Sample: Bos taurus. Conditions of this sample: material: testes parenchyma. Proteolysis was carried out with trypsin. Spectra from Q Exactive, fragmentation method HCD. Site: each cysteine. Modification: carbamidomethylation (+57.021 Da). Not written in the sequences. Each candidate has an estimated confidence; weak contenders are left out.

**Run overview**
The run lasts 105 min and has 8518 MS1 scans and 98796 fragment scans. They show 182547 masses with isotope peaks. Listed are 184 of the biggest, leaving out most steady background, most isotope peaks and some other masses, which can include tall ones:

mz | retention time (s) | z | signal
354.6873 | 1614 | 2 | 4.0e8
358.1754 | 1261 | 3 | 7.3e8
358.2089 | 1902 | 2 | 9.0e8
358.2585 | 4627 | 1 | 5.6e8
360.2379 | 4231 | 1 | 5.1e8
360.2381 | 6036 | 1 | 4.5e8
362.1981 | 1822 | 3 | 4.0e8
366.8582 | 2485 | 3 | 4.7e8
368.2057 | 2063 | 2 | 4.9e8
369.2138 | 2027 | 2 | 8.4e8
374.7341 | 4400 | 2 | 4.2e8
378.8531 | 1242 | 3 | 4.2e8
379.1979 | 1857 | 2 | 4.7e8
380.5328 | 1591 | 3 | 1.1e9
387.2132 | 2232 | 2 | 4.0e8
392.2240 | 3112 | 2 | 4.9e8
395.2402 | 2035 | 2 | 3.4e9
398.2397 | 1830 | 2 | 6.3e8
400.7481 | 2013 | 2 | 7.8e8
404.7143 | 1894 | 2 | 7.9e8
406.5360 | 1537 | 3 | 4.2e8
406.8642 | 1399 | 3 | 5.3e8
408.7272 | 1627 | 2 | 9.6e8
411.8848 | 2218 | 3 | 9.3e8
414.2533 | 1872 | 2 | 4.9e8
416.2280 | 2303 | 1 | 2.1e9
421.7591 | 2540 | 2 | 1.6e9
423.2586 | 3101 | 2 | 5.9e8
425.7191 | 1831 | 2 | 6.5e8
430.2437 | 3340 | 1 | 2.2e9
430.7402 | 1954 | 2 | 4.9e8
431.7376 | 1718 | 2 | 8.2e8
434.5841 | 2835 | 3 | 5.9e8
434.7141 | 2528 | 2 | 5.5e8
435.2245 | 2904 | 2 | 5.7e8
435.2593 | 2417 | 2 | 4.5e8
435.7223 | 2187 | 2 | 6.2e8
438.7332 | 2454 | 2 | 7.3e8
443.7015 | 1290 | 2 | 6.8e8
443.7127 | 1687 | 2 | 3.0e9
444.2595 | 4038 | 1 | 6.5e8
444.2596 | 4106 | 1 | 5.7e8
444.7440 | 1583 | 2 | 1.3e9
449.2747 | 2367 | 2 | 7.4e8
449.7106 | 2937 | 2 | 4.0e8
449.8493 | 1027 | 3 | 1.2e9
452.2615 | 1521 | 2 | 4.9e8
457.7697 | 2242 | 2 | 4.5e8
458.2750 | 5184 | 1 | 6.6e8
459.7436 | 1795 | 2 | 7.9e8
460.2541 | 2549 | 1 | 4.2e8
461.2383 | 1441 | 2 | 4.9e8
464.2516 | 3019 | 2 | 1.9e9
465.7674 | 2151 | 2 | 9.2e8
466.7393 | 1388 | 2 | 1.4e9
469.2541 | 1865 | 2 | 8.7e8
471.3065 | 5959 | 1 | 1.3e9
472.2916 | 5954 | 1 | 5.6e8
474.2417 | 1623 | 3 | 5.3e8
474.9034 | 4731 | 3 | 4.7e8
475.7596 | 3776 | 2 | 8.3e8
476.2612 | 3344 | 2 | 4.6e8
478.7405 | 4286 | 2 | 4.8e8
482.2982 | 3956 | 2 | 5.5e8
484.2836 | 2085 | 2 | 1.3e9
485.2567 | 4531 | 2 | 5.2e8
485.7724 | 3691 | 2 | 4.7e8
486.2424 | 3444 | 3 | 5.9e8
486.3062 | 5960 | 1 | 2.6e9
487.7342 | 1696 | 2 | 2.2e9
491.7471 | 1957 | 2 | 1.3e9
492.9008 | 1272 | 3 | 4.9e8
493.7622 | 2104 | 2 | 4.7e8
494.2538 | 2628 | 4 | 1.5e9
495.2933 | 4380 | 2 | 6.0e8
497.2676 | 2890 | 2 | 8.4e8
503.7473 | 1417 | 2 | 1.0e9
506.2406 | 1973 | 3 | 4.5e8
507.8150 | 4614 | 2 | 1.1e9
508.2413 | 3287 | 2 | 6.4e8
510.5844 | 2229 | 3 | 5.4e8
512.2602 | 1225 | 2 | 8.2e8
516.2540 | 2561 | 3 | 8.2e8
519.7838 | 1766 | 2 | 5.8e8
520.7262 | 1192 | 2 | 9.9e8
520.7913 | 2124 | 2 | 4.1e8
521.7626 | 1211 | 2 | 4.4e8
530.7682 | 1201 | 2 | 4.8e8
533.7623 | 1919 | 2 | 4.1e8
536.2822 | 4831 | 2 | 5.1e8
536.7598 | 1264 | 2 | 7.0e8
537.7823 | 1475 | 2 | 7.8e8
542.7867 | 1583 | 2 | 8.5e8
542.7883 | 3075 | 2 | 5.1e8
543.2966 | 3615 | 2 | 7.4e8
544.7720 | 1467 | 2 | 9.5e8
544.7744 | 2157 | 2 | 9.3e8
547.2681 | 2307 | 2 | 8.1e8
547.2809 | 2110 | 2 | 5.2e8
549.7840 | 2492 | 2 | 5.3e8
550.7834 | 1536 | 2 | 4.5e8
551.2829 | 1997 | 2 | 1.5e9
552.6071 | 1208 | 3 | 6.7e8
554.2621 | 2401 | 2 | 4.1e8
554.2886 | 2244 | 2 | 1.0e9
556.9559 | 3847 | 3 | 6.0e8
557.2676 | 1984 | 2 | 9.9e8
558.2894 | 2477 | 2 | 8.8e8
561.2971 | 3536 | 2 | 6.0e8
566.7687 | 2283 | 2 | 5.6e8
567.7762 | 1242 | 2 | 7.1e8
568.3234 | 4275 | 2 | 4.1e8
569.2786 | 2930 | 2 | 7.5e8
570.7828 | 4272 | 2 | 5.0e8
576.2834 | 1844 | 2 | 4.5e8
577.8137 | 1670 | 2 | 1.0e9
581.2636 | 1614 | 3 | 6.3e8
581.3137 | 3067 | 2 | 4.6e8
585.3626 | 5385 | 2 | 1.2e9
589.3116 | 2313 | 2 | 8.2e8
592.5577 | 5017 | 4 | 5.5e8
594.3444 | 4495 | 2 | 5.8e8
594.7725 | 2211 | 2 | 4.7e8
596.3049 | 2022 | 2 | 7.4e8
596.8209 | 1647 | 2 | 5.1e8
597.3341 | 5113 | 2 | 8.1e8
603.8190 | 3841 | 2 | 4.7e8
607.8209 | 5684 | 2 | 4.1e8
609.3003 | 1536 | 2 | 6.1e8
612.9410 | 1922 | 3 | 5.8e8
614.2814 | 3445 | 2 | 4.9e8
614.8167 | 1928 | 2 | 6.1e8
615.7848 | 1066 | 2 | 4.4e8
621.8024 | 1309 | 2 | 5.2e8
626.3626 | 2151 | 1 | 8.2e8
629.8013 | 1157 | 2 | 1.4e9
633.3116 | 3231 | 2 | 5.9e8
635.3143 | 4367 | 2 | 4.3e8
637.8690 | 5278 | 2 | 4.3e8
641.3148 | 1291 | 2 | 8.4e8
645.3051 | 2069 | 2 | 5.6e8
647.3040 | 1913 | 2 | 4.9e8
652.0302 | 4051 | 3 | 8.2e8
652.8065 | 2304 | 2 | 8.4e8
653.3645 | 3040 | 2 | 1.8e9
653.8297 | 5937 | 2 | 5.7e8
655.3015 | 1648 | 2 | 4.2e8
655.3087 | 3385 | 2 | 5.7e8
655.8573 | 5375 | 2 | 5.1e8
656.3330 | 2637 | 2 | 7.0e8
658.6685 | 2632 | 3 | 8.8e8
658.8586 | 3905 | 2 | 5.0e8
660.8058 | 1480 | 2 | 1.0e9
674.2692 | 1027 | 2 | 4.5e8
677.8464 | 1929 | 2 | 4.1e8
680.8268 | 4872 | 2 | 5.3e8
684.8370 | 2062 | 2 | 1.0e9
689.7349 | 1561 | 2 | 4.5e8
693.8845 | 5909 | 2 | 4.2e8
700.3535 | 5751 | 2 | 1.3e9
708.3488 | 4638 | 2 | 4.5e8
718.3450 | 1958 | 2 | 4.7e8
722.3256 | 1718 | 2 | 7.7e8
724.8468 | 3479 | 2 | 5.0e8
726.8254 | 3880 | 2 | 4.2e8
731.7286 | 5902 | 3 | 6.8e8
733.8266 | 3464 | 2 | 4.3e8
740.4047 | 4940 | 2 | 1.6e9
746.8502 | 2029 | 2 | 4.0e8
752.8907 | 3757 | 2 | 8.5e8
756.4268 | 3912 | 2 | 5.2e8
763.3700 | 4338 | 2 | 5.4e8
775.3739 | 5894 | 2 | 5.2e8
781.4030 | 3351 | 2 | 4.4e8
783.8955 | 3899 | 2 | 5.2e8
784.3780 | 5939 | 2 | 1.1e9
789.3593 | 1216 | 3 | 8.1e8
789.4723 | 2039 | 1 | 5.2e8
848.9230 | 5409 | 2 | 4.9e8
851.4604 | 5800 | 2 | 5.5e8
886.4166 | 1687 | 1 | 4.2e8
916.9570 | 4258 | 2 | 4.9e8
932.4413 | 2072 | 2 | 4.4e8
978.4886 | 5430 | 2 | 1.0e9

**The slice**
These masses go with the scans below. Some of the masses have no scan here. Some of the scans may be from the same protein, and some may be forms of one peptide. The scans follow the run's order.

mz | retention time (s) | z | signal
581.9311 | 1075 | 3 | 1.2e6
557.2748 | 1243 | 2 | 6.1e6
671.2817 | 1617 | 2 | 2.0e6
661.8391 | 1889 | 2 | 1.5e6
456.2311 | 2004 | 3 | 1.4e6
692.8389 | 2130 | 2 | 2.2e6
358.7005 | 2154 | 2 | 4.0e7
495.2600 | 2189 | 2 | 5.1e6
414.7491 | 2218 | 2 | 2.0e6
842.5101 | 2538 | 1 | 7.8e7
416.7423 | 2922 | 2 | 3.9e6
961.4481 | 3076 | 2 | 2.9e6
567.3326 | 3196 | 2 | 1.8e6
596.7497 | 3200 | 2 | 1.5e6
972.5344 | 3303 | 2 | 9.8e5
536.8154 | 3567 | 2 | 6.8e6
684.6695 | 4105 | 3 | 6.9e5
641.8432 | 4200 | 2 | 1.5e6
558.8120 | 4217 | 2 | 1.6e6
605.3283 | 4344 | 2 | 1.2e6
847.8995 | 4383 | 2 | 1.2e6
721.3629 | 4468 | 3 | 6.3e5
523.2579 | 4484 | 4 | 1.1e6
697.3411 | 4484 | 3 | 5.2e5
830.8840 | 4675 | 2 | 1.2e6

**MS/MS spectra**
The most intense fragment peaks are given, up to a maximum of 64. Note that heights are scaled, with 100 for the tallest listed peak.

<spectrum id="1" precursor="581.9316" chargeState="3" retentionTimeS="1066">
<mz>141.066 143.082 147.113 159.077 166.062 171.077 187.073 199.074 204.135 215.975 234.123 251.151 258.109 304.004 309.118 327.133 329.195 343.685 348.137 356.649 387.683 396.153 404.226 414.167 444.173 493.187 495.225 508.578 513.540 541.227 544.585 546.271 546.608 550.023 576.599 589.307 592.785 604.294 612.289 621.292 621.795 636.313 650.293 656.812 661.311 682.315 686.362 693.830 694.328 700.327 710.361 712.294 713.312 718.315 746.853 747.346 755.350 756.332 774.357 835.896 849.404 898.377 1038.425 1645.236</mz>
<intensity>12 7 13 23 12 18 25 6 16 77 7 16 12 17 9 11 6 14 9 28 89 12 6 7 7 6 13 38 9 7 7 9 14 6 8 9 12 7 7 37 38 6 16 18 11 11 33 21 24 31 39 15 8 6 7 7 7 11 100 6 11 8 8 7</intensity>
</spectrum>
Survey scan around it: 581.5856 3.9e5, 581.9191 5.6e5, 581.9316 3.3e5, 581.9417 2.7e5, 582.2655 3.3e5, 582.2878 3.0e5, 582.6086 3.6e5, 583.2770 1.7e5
What each peak is: 147.113 = y1 | 204.135 = y2 | 592.785 = y11++ | 621.292 = y12++ | 656.812 = y13++ | 700.327 = y14++ | 713.312 = b14++ | 612.289 = y12-H2O++ | 755.350 = y15-H2O++ | 199.074 = b2-H2O | 327.133 = b3-H2O | 414.167 = b4-H2O | 621.795 = y12++ isotope
Candidate: ESQSAGGEERPPEADGK (confidence 90%)

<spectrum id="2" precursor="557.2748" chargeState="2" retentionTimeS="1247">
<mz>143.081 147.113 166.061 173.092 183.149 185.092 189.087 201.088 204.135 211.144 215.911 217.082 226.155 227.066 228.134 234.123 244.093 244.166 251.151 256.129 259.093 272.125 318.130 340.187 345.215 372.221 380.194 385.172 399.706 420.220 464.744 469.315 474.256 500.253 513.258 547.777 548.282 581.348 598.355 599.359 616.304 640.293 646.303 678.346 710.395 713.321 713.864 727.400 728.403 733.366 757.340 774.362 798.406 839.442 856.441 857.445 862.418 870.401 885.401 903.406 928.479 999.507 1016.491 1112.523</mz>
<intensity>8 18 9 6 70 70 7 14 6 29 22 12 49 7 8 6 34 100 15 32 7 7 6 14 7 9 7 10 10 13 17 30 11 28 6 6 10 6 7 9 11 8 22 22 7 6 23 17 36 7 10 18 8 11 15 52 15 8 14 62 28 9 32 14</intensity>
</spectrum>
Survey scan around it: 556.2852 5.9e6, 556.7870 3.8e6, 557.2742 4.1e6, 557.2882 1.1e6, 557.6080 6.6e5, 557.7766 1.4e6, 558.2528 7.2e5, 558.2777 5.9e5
What each peak is: 147.113 = y1 | 244.166 = y2 | 345.215 = y3 | 474.256 = y4 | 646.303 = y6 | 774.362 = y7 | 903.406 = y8 | 1016.491 = y9 | 211.144 = b2 | 340.187 = b3 | 640.293 = b6 | 226.155 = y2-H2O | 757.340 = y7-NH3 | 885.401 = y8-H2O | 183.149 = a2
Candidate: PLEQGDETPK (confidence 99%)

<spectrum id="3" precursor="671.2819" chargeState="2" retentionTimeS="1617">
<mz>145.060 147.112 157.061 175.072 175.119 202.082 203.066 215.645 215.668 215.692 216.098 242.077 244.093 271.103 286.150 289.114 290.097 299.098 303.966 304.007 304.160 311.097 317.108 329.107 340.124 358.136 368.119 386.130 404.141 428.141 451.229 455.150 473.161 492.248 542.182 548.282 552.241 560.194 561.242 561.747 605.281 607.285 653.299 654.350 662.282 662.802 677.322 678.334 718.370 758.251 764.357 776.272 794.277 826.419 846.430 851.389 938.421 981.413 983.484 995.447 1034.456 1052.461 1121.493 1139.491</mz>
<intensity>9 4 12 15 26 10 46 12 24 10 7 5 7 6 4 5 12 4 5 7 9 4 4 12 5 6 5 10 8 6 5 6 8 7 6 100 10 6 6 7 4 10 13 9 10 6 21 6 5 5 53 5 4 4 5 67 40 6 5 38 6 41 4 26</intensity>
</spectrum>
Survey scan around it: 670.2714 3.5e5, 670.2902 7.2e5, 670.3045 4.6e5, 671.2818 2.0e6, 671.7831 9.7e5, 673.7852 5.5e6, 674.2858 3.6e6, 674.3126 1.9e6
What each peak is: 175.119 = y1 | 304.160 = y2 | 451.229 = y3 | 548.282 = y4 | 677.322 = y5 | 764.357 = y6 | 851.389 = y7 | 938.421 = y8 | 995.447 = y9 | 1052.461 = y10 | 1139.491 = y11 | 203.066 = b2 | 290.097 = b3 | 404.141 = b5 | 794.277 = b9 | 286.150 = y2-H2O | 1034.456 = y10-H2O | 1121.493 = y11-H2O | 561.242 = y11-H2O++ | 329.107 = b4-H2O | 386.130 = b5-H2O | 473.161 = b6-H2O | 560.194 = b7-H2O | 776.272 = b9-H2O | 175.072 = a2 | 662.282 = precursor-H2O++ | 145.060 = int SG | 202.082 = int SGG | 289.114 = int SGGS | 317.108 = int DSGG | 561.747 = y11-H2O++ isotope
Candidate: SDSGGSSSEPFER (confidence 99%)

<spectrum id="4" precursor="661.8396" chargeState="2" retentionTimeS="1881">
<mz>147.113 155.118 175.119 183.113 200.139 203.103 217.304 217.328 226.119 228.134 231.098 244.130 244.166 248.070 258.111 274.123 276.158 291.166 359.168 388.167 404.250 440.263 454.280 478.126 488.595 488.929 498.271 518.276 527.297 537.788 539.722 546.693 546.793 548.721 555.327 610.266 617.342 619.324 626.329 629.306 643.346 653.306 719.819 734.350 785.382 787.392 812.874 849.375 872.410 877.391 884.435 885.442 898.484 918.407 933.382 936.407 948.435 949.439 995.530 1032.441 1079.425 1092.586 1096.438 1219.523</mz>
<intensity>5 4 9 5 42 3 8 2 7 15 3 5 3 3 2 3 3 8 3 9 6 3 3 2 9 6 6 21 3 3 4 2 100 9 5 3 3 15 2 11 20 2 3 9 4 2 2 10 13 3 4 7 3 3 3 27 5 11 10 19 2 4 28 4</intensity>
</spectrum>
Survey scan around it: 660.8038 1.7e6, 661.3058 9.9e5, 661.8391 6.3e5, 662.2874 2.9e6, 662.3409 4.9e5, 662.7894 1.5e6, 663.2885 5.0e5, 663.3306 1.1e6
What each peak is: 175.119 = y1 | 440.263 = y4 | 527.297 = y5 | 898.484 = y9 | 995.530 = y10 | 498.271 = y10++ | 1092.586 = y11 | 546.793 = y11++ | 231.098 = b2 | 537.788 = y11-H2O++ | 203.103 = a2
Candidate: ETPPSGNLSPAPR (confidence 99%)
Further peaks fit a co-eluting peptide: NLCSDDTPM(ox)VR [z=2] - 228.134 = b2 | 388.167 = b3 | 518.276 = y4 | 619.324 = y5 | 734.350 = y6 | 849.375 = y7 | 936.407 = y8 | 1096.438 = y9

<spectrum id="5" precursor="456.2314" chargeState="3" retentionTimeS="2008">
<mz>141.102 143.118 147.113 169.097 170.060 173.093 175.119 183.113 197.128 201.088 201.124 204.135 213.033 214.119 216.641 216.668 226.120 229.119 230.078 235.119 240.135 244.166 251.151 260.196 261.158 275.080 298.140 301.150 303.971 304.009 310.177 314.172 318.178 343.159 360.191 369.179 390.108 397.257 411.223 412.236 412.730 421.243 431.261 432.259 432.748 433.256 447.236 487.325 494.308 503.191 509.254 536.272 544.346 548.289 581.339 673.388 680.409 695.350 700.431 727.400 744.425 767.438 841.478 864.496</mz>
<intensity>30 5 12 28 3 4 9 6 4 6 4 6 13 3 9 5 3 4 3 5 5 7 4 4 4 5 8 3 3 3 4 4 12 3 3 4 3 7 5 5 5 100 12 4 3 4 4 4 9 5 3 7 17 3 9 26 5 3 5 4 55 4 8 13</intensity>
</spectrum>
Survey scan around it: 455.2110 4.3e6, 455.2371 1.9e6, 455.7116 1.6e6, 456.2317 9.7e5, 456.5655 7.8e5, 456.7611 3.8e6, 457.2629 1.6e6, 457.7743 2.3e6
What each peak is: 147.113 = y1 | 260.196 = y2 | 397.257 = y3 | 494.308 = y4 | 581.339 = y5 | 680.409 = y6 | 767.438 = y7 | 864.496 = y8 | 432.748 = y8++ | 229.119 = b2 | 343.159 = b3 | 503.191 = b4 | 201.124 = a2
Candidate: LDNCPSVSPHLK (confidence 90%)
Further peaks fit a co-eluting peptide: APAEILNGK [z=2] - 169.097 = b2 | 204.135 = y2 | 240.135 = b3 | 318.178 = y3 | 369.179 = b4 | 431.261 = y4 | 544.346 = y5 | 673.388 = y6 | 744.425 = y7 | 841.478 = y8

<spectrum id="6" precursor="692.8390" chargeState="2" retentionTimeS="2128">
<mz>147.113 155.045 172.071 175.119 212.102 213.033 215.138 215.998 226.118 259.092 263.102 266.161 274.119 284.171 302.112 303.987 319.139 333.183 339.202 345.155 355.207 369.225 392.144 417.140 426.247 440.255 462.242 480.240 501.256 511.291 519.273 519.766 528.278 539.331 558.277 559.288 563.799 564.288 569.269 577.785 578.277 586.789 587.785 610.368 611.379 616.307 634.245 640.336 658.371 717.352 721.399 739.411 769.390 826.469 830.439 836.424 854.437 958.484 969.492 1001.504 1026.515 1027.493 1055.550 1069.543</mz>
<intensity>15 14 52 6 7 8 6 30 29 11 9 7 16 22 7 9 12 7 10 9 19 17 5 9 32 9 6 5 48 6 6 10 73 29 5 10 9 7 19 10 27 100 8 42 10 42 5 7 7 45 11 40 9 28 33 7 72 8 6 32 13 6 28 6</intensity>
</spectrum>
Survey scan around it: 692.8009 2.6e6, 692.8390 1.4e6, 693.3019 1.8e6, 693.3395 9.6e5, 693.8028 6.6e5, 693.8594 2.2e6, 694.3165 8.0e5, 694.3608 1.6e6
What each peak is: 175.119 = y1 | 333.183 = y3 | 559.288 = y5 | 616.307 = y6 | 717.352 = y7 | 830.439 = y8 | 958.484 = y9 | 1055.550 = y10 | 528.278 = y10++ | 563.799 = y11++ | 259.092 = b2 | 519.273 = y10-H2O++ | 519.766 = y10-NH3++ | 339.202 = int PQL
Candidate: EEAPQLTGPETGR (confidence 99%)

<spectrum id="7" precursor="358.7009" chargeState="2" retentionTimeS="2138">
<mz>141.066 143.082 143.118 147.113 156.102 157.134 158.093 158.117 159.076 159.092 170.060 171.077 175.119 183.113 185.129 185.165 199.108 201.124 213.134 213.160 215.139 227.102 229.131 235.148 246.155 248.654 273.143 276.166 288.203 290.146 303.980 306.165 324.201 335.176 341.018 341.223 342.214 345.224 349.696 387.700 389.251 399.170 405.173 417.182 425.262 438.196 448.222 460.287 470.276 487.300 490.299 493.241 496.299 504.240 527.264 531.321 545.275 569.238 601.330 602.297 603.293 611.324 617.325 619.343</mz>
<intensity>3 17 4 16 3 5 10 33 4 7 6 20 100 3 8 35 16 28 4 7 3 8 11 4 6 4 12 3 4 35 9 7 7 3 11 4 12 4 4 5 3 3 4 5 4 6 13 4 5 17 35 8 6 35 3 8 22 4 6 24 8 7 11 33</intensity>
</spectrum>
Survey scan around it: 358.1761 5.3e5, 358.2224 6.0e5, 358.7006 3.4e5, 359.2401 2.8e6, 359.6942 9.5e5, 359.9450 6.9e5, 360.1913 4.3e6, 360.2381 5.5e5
What each peak is: nothing assigned
Candidate: no reliable match

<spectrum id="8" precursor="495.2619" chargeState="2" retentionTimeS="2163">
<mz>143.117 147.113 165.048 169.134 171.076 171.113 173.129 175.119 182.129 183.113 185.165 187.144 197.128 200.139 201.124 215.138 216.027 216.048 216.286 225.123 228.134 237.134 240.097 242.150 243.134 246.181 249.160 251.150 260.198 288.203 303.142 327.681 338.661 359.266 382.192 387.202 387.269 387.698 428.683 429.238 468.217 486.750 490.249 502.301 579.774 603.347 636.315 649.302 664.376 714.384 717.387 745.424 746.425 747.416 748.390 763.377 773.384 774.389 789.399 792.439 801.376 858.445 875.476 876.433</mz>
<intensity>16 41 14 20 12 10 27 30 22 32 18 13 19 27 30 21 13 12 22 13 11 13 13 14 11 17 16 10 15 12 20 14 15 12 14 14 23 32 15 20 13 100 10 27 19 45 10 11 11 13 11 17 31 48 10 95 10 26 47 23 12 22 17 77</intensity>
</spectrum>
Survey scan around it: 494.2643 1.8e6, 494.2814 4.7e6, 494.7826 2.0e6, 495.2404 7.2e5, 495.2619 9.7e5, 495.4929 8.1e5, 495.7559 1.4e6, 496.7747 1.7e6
What each peak is: 147.113 = y1 | 246.181 = y2 | 490.249 = y4 | 789.399 = y7 | 876.433 = y8 | 201.124 = b2 | 183.113 = b2-H2O | 173.129 = a2 | 486.750 = precursor-NH3++
Candidate: ISGLEEDVK (confidence 99%)

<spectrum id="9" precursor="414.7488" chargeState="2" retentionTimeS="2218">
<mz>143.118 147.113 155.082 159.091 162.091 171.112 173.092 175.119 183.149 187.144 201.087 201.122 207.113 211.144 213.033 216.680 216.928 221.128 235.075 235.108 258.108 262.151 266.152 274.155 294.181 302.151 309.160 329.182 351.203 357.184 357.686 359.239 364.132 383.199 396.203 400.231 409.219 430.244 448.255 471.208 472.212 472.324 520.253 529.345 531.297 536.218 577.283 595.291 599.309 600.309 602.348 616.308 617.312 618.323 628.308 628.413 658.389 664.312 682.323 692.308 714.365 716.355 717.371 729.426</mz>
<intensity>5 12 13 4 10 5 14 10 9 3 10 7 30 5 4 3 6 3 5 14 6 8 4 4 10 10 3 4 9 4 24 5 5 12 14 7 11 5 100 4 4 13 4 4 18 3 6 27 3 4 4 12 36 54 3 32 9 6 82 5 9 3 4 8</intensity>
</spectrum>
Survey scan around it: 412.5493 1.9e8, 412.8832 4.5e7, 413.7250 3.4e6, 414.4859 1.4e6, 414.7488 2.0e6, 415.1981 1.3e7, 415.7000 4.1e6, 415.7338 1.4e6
What each peak is: 175.119 = y1 | 359.239 = y3 | 472.324 = y4 | 628.413 = y6 | 201.087 = b2 | 258.108 = b3 | 173.092 = a2
Candidate: AEGVILAR (confidence 90%)
Further peaks fit a co-eluting peptide: FSM(ox)PGFK [z=2] - 147.113 = y1 | 235.108 = b2 | 294.181 = y2 | 351.203 = y3 | 448.255 = y4 | 536.218 = b5 | 595.291 = y5 | 682.323 = y6

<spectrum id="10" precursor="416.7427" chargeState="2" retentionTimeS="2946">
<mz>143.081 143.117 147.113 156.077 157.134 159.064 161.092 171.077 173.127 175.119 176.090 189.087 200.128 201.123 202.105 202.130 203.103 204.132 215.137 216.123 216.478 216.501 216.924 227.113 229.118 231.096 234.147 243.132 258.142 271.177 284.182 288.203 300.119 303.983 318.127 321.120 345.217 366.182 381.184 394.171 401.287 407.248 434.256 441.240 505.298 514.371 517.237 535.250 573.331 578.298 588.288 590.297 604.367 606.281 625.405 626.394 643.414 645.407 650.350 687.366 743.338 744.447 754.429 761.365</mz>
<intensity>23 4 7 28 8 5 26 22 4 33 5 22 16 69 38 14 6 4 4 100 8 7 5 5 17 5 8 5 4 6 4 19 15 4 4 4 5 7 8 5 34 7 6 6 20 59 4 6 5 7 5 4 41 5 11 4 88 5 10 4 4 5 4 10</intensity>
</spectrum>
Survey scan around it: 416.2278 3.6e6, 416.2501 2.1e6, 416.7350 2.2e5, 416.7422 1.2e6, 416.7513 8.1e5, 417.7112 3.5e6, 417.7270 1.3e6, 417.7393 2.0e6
What each peak is: 147.113 = y1 | 234.147 = y2 | 434.256 = y4 | 505.298 = y5 | 604.367 = y6 | 229.118 = b2 | 201.123 = a2
Candidate: DLVASLSK (confidence 98%)

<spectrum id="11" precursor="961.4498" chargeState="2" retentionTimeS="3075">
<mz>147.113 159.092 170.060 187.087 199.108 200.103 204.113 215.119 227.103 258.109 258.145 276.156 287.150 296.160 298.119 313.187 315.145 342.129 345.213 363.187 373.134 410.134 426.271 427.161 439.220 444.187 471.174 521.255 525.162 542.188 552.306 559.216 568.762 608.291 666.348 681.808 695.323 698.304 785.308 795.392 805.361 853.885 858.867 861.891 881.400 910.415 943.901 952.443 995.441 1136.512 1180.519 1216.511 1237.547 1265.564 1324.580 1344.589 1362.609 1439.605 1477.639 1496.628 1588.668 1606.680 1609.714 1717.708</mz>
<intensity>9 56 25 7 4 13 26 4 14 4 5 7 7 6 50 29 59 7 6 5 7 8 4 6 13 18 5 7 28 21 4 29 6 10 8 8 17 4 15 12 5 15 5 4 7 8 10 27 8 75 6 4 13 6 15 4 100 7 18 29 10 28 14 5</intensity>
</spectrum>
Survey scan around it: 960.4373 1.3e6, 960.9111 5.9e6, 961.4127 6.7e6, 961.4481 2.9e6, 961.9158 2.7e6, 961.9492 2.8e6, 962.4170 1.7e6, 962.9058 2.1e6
What each peak is: 147.113 = y1 | 363.187 = y3 | 521.255 = y5 | 608.291 = y6 | 695.323 = y7 | 881.400 = y8 | 995.441 = y9 | 1180.519 = y11 | 1237.547 = y12 | 1324.580 = y13 | 1439.605 = y14 | 1496.628 = y15 | 1609.714 = y16 | 805.361 = y16++ | 861.891 = y17++ | 200.103 = b2 | 313.187 = b3 | 426.271 = b4 | 296.160 = b3-NH3 | 952.443 = precursor-H2O++ | 159.092 = imm(W)
Candidate: QALLGDSGGQNWSSGTTDK (confidence 99%)
Further peaks fit a co-eluting peptide: WQEDPEPEDENLYEK [z=2] - 276.156 = y2 | 315.145 = b2 | 439.220 = y3 | 444.187 = b3 | 552.306 = y4 | 559.216 = b4 | 666.348 = y5 | 785.308 = b6 | 795.392 = y6 | 910.415 = y7 | 1136.512 = y9 | 1362.609 = y11 | 1477.639 = y12 | 1606.680 = y13

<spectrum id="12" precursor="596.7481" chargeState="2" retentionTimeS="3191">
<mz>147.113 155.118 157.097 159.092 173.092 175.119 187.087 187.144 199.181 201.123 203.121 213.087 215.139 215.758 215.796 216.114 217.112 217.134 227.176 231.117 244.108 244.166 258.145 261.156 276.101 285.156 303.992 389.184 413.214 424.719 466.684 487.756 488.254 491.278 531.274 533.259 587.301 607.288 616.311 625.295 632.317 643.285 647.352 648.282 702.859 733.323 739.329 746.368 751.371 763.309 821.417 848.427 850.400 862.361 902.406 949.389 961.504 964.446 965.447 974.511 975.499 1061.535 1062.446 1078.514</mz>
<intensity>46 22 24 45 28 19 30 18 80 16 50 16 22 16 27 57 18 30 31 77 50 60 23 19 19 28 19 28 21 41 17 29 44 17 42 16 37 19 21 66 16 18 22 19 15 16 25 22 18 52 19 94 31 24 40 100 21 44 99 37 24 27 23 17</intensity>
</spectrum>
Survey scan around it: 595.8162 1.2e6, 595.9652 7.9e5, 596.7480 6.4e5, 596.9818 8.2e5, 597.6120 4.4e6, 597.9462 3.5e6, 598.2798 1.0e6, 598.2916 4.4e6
What each peak is: 147.113 = y1 | 533.259 = y4 | 648.282 = y5 | 763.309 = y6 | 949.389 = y7 | 244.108 = b2 | 258.145 = y2-H2O | 466.684 = y7-NH3++ | 216.114 = a2 | 159.092 = imm(W)
Candidate: GWWDDEQEK (confidence 99%)
Further peaks fit a co-eluting peptide: M(ox)QLVQLCYNPDHEK [z=3] - 276.101 = b2 | 389.184 = b3 | 413.214 = y3 | 488.254 = b4 | 616.311 = b5 | 625.295 = y5 | 902.406 = y7

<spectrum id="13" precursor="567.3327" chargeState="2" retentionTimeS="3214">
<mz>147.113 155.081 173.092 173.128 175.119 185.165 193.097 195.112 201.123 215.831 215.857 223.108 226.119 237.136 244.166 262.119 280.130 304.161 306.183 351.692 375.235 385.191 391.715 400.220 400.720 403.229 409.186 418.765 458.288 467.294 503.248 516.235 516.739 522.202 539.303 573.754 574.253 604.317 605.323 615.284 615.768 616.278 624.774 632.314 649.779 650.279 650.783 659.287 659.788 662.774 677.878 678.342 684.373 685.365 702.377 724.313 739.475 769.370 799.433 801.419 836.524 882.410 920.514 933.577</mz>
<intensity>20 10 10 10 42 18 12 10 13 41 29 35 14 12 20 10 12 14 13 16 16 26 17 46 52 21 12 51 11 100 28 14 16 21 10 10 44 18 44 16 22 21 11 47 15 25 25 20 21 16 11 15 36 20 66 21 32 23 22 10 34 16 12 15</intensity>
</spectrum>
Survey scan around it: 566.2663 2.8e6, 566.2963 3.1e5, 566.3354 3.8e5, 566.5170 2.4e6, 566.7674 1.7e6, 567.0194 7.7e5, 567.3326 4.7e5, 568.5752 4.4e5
What each peak is: 147.113 = y1 | 244.166 = y2 | 739.475 = y7 | 836.524 = y8 | 418.765 = y8++ | 933.577 = y9 | 467.294 = y9++ | 458.288 = y9-H2O++ | 280.130 = b3-H2O | 173.092 = a2
Candidate: EAPPPALLTPK (confidence 99%)

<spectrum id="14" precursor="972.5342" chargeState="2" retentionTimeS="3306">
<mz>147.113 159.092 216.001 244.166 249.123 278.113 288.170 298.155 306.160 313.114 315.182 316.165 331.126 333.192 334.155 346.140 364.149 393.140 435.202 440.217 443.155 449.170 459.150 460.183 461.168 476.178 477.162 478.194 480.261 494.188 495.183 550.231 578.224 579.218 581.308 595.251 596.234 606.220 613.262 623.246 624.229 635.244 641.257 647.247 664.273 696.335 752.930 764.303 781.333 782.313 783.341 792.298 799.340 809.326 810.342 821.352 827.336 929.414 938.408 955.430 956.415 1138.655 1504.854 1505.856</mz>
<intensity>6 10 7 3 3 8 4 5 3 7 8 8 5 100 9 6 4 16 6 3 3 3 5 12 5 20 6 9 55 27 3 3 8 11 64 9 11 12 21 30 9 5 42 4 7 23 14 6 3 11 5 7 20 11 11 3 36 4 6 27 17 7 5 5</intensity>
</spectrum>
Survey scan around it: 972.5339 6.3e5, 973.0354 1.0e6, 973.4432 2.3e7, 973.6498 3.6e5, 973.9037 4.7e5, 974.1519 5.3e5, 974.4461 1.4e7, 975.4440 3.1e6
What each peak is: 147.113 = y1 | 244.166 = y2 | 1138.655 = y12 | 1504.854 = y16 | 752.930 = y16++ | 440.217 = b5 | 1505.856 = y16 isotope
Candidate: AEPAAPPATPPAPAPPPAVPK (confidence 60%)

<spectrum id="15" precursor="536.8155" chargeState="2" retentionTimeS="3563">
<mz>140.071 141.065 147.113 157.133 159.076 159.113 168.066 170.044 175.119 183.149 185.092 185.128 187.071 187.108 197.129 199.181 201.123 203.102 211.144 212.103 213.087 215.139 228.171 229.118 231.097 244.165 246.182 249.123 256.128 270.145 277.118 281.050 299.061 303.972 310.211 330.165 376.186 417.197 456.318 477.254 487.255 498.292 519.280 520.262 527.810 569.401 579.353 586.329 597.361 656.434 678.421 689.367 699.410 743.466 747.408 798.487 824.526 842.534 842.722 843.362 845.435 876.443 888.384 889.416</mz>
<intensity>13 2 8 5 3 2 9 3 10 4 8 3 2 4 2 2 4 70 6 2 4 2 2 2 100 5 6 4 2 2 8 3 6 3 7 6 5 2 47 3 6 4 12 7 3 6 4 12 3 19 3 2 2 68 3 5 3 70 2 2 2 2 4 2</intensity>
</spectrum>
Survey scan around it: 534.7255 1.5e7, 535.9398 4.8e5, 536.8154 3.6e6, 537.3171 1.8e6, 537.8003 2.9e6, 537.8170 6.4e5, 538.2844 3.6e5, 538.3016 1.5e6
What each peak is: 147.113 = y1 | 246.182 = y2 | 456.318 = y4 | 569.401 = y5 | 656.434 = y6 | 743.466 = y7 | 842.534 = y8 | 231.097 = b2 | 330.165 = b3 | 417.197 = b4 | 228.171 = y2-H2O | 824.526 = y8-H2O | 213.087 = b2-H2O | 203.102 = a2 | 527.810 = precursor-H2O++ | 159.113 = int VS-CO | 183.149 = int LP-CO | 187.108 = int VS | 201.123 = int SL | 211.144 = int LP | 229.118 = int EV | 310.211 = int PLV
Candidate: TEVSSLPLVK (confidence 99%)
Further peaks fit a co-eluting peptide: FEVIPQSVR [z=2] - 175.119 = y1 | 277.118 = b2 | 376.186 = b3 | 586.329 = y5 | 699.410 = y6 | 798.487 = y7

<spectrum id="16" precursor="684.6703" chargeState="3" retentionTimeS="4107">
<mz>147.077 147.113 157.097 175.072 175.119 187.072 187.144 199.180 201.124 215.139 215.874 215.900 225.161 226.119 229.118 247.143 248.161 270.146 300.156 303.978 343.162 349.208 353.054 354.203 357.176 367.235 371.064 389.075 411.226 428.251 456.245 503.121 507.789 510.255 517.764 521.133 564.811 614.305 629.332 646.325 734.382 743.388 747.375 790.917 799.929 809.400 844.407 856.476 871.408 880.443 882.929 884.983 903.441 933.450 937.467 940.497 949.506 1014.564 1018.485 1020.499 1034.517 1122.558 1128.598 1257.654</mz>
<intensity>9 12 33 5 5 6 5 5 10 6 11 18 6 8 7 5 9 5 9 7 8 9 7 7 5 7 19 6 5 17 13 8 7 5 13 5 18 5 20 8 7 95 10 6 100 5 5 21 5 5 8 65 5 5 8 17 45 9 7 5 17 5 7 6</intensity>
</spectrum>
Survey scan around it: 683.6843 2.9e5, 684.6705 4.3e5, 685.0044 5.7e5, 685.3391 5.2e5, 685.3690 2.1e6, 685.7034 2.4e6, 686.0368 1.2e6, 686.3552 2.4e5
What each peak is: 147.113 = y1 | 809.400 = y7 | 880.443 = y8 | 937.467 = y9 | 1034.517 = y10 | 517.764 = y10++ | 882.929 = y16++ | 175.072 = b2 | 1018.485 = b9 | 646.325 = y12-H2O++ | 270.146 = b3-H2O | 147.077 = a2
Candidate: SSLDDKPQFPGASAEFIDK (confidence 90%)

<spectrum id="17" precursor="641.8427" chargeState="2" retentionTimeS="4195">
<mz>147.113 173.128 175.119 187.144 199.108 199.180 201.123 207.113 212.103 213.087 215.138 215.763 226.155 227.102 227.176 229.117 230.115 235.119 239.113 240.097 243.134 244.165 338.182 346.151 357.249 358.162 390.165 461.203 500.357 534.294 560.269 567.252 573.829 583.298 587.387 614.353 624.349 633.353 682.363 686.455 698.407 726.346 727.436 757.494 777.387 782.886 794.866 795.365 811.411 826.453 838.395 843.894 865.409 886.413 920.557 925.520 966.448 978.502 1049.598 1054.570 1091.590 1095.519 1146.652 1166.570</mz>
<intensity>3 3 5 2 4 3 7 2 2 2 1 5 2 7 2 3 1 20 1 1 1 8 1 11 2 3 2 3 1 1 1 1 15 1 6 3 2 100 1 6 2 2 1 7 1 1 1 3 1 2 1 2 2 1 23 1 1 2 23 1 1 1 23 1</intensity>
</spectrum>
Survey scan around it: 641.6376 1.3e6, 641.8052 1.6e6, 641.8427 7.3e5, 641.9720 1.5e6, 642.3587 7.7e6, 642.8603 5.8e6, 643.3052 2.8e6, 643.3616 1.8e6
What each peak is: 147.113 = y1 | 244.165 = y2 | 357.249 = y3 | 698.407 = y6 | 826.453 = y7 | 925.520 = y8 | 1054.570 = y9 | 229.117 = b2 | 358.162 = b3 | 226.155 = y2-H2O | 624.349 = y5-NH3 | 560.269 = b10-NH3++ | 201.123 = a2
Candidate: DIEVQGFHIPK (confidence 90%)
Further peaks fit a co-eluting peptide: HPEYAVSVLLR [z=2] - 175.119 = y1 | 235.119 = b2 | 500.357 = y4 | 587.387 = y5 | 686.455 = y6 | 757.494 = y7 | 920.557 = y8 | 1049.598 = y9 | 1146.652 = y10

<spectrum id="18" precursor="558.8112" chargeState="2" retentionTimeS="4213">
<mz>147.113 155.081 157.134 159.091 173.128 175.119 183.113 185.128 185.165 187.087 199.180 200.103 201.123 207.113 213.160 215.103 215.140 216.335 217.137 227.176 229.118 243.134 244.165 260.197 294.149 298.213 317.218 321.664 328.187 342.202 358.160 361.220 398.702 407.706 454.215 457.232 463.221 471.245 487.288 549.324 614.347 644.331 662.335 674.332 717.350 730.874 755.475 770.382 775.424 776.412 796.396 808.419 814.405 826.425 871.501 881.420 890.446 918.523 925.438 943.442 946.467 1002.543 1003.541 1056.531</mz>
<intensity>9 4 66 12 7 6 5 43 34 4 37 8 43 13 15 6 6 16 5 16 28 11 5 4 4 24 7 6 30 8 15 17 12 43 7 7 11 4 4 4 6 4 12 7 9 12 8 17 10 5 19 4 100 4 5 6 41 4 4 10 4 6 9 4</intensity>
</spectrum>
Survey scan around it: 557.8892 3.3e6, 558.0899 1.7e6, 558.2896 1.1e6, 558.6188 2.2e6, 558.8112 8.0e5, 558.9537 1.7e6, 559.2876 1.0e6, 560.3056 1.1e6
What each peak is: 147.113 = y1 | 260.197 = y2 | 317.218 = y3 | 662.335 = y6 | 775.424 = y7 | 890.446 = y8 | 1003.541 = y9 | 227.176 = b2 | 342.202 = b3 | 644.331 = y6-H2O | 199.180 = a2
Candidate: LLDLTEDGLK (confidence 99%)

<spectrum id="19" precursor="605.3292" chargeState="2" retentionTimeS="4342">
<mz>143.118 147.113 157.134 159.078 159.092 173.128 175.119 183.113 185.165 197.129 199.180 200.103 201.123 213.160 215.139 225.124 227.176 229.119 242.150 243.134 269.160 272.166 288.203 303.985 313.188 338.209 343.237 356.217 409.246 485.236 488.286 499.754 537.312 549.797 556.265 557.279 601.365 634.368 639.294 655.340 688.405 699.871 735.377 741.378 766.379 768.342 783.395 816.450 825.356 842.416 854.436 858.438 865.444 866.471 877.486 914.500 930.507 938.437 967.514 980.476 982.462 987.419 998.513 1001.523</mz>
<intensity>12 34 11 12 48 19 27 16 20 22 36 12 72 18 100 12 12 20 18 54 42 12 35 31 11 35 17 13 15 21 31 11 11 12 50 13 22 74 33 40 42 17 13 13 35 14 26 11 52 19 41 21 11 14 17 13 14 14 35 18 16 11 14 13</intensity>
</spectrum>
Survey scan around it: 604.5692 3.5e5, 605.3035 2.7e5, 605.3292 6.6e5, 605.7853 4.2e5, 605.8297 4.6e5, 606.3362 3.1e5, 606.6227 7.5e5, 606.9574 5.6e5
What each peak is: 269.160 = y2 | 485.236 = y4 | 556.265 = y5 | 655.340 = y6 | 783.395 = y7 | 854.436 = y8 | 967.514 = y9 | 243.134 = b2 | 356.217 = b3 | 766.379 = y7-NH3 | 225.124 = b2-H2O | 338.209 = b3-H2O | 409.246 = b4-H2O | 215.139 = a2 | 313.188 = int LAQ
Candidate: EILAQVASEHL (confidence 99%)

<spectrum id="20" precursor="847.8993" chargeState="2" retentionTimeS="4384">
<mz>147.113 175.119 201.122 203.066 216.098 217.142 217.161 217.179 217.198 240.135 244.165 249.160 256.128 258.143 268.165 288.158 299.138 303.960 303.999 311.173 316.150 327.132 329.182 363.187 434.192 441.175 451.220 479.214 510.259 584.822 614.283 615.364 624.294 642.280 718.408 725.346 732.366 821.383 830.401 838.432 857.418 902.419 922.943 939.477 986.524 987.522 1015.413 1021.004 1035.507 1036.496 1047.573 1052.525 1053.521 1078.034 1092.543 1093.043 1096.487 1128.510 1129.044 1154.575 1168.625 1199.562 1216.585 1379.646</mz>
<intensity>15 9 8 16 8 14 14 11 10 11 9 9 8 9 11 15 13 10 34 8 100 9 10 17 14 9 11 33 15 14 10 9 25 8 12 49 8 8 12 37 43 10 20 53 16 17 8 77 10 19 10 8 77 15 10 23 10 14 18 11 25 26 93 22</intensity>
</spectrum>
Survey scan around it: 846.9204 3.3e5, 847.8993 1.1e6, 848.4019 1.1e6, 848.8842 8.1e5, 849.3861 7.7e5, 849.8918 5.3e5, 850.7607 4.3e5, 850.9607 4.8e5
What each peak is: 147.113 = y1 | 363.187 = y3 | 510.259 = y4 | 624.294 = y5 | 725.346 = y6 | 838.432 = y7 | 939.477 = y8 | 1053.521 = y9 | 1216.585 = y10 | 1379.646 = y11 | 203.066 = b2 | 316.150 = b3 | 479.214 = b4 | 642.280 = b5 | 258.143 = y2-H2O | 1035.507 = y9-H2O | 1036.496 = y9-NH3 | 1199.562 = y10-NH3 | 288.158 = a3 | 451.220 = a4 | 614.283 = a5 | 216.098 = int NT | 299.138 = int YY-CO | 311.173 = int NTI-H2O | 327.132 = int YY | 329.182 = int NTI | 441.175 = int YYN
Candidate: SDLYYNTITNFSEK (confidence 99%)

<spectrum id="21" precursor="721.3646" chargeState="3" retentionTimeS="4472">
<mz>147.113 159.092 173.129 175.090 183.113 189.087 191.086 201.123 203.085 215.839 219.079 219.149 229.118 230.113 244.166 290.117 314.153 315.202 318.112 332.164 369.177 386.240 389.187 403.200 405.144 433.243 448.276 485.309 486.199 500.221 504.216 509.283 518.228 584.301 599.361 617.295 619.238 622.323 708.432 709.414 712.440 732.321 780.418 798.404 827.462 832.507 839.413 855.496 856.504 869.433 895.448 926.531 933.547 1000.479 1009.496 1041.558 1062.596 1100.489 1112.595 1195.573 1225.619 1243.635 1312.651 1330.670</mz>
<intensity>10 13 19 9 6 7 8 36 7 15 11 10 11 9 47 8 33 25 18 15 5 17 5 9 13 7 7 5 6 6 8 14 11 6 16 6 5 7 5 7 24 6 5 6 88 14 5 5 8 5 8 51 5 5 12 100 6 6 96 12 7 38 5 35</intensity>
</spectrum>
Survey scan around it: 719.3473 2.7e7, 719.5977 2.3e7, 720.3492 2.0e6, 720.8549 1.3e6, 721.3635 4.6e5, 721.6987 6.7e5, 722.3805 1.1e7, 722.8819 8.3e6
What each peak is: 147.113 = y1 | 509.283 = y4 | 832.507 = y7 | 933.547 = y8 | 1062.596 = y9 | 230.113 = b2 | 619.238 = b5 | 1100.489 = b10
Candidate: TQEMEPAEAIETPLLPHQK (confidence 90%)

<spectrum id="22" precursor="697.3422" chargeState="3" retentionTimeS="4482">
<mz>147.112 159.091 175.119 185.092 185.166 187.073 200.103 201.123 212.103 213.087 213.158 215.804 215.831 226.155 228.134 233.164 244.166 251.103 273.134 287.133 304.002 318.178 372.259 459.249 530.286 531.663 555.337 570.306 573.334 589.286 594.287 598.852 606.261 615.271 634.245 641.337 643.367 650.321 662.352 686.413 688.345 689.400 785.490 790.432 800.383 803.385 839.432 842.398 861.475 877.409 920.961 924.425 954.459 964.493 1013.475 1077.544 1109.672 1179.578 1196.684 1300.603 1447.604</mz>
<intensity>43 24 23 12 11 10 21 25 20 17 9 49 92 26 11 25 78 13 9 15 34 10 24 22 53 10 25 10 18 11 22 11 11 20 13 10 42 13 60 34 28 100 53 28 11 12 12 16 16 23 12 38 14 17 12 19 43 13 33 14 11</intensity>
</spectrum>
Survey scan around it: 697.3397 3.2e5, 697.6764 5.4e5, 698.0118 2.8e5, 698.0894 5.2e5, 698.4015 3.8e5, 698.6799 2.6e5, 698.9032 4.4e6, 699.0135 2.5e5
What each peak is: 175.119 = y1 | 459.249 = y3 | 530.286 = y4 | 643.367 = y5 | 790.432 = y6 | 861.475 = y7 | 1077.544 = y9 | 842.398 = y15++ | 213.158 = b2 | 570.306 = b5 | 641.337 = b6 | 1013.475 = b10 | 615.271 = b12++ | 1300.603 = b13 | 924.425 = b9-H2O | 606.261 = b12-H2O++ | 185.166 = a2
Candidate: VIGHYAGEDATDAFLAFHR (confidence 99%)

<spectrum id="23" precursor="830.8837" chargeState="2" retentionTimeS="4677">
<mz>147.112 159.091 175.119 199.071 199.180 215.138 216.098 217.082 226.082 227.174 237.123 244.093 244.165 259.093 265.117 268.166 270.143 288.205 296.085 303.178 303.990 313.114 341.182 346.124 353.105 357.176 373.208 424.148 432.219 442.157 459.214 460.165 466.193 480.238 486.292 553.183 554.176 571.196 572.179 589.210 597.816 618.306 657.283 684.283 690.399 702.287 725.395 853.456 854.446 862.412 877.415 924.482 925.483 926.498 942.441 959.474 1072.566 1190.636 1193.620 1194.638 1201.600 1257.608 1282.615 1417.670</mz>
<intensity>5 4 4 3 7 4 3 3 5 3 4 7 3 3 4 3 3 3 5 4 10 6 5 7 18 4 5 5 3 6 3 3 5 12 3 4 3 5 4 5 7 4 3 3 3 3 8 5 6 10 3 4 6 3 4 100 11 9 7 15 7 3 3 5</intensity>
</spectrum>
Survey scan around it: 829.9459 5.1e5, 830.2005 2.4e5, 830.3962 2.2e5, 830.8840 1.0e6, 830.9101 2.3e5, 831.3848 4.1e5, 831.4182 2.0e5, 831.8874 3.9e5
What each peak is: 175.119 = y1 | 303.178 = y2 | 432.219 = y3 | 618.306 = y4 | 862.412 = y6 | 959.474 = y7 | 480.238 = y7++ | 1072.566 = y8 | 1201.600 = y9 | 1417.670 = y11 | 244.093 = b2 | 460.165 = b4 | 589.210 = b5 | 702.287 = b6 | 942.441 = y7-NH3 | 226.082 = b2-H2O | 313.114 = b3-H2O | 442.157 = b4-H2O | 571.196 = b5-H2O | 572.179 = b5-NH3 | 684.283 = b6-H2O | 216.098 = a2 | 199.071 = int SE-H2O | 217.082 = int SE | 259.093 = int EE | 346.124 = int SEE | 159.091 = imm(W)
Candidate: ENSEELPPFWEQR (confidence 99%)

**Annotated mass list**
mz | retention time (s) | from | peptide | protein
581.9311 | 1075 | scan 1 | ESQSAGGEERPPEADGK | PRRC2A
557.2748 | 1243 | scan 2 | PLEQGDETPK | PRRC2A
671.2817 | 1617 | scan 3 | SDSGGSSSEPFER | PRRC2A
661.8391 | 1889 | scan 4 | ETPPSGNLSPAPR | PRRC2A
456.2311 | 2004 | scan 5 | LDNCPSVSPHLK | B4GALT4
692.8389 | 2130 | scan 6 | EEAPQLTGPETGR | PRRC2A
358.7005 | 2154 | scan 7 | unlabelled | -
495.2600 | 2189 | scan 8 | ISGLEEDVK | ROCK2
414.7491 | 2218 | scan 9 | AEGVILAR | CYP2D14
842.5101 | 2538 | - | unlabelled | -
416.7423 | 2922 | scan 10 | DLVASLSK | B4GALT4
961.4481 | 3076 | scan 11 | QALLGDSGGQNWSSGTTDK | STX6
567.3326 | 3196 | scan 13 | EAPPPALLTPK | PRRC2A
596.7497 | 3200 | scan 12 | GWWDDEQEK | BCKDHA
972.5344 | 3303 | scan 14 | AEPAAPPATPPAPAPPPAVPK (uncertain) | PRRC2A, if the peptide is right
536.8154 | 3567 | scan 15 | TEVSSLPLVK | LARP7
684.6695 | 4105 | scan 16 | SSLDDKPQFPGASAEFIDK | BCKDHA
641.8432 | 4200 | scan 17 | DIEVQGFHIPK | CYP2D14
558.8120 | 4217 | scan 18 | LLDLTEDGLK | CYP2D14
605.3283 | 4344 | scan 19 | EILAQVASEHL | HMG20B
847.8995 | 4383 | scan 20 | SDLYYNTITNFSEK | HLTF
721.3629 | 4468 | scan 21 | TQEMEPAEAIETPLLPHQK | HLTF
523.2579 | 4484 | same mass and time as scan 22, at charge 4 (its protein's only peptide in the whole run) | VIGHYAGEDATDAFLAFHR | FADS2 (rests on one peptide)
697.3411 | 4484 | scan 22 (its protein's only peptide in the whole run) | VIGHYAGEDATDAFLAFHR | FADS2 (rests on one peptide)
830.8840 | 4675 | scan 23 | ENSEELPPFWEQR | HLTF

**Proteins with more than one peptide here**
- Scans 1, 2, 3, 4, 6 and 13: 6 peptides of Proline rich coiled-coil 2A (PRRC2A, E1BAF6). These scans cover residues 360-376, 759-771, 891-903, 971-980, 999-1011 and 1344-1354 of its 2166 residues. Scan 14 may belong here too.
- Scans 5 and 10: 2 peptides of Beta-1,4-galactosyltransferase (B4GALT4, F6RH18). These scans cover residues 46-53 and 74-85 of its 344 residues.
- Scans 9, 17 and 18: 3 peptides of Cytochrome P450 2D14 (CYP2D14, Q01361). These scans cover residues 119-126, 208-217 and 384-394 of its 500 residues.
- Scans 12 and 16: 2 peptides of 2-oxoisovalerate dehydrogenase subunit alpha, mitochondrial (BCKDHA, P11178). These scans cover residues 56-74 and 382-390 of its 455 residues.
- Scans 20, 21 and 23: 3 peptides of Helicase-like transcription factor (HLTF, A0AAA9RXM7). These scans cover residues 227-245 and 255-281 of its 1010 residues.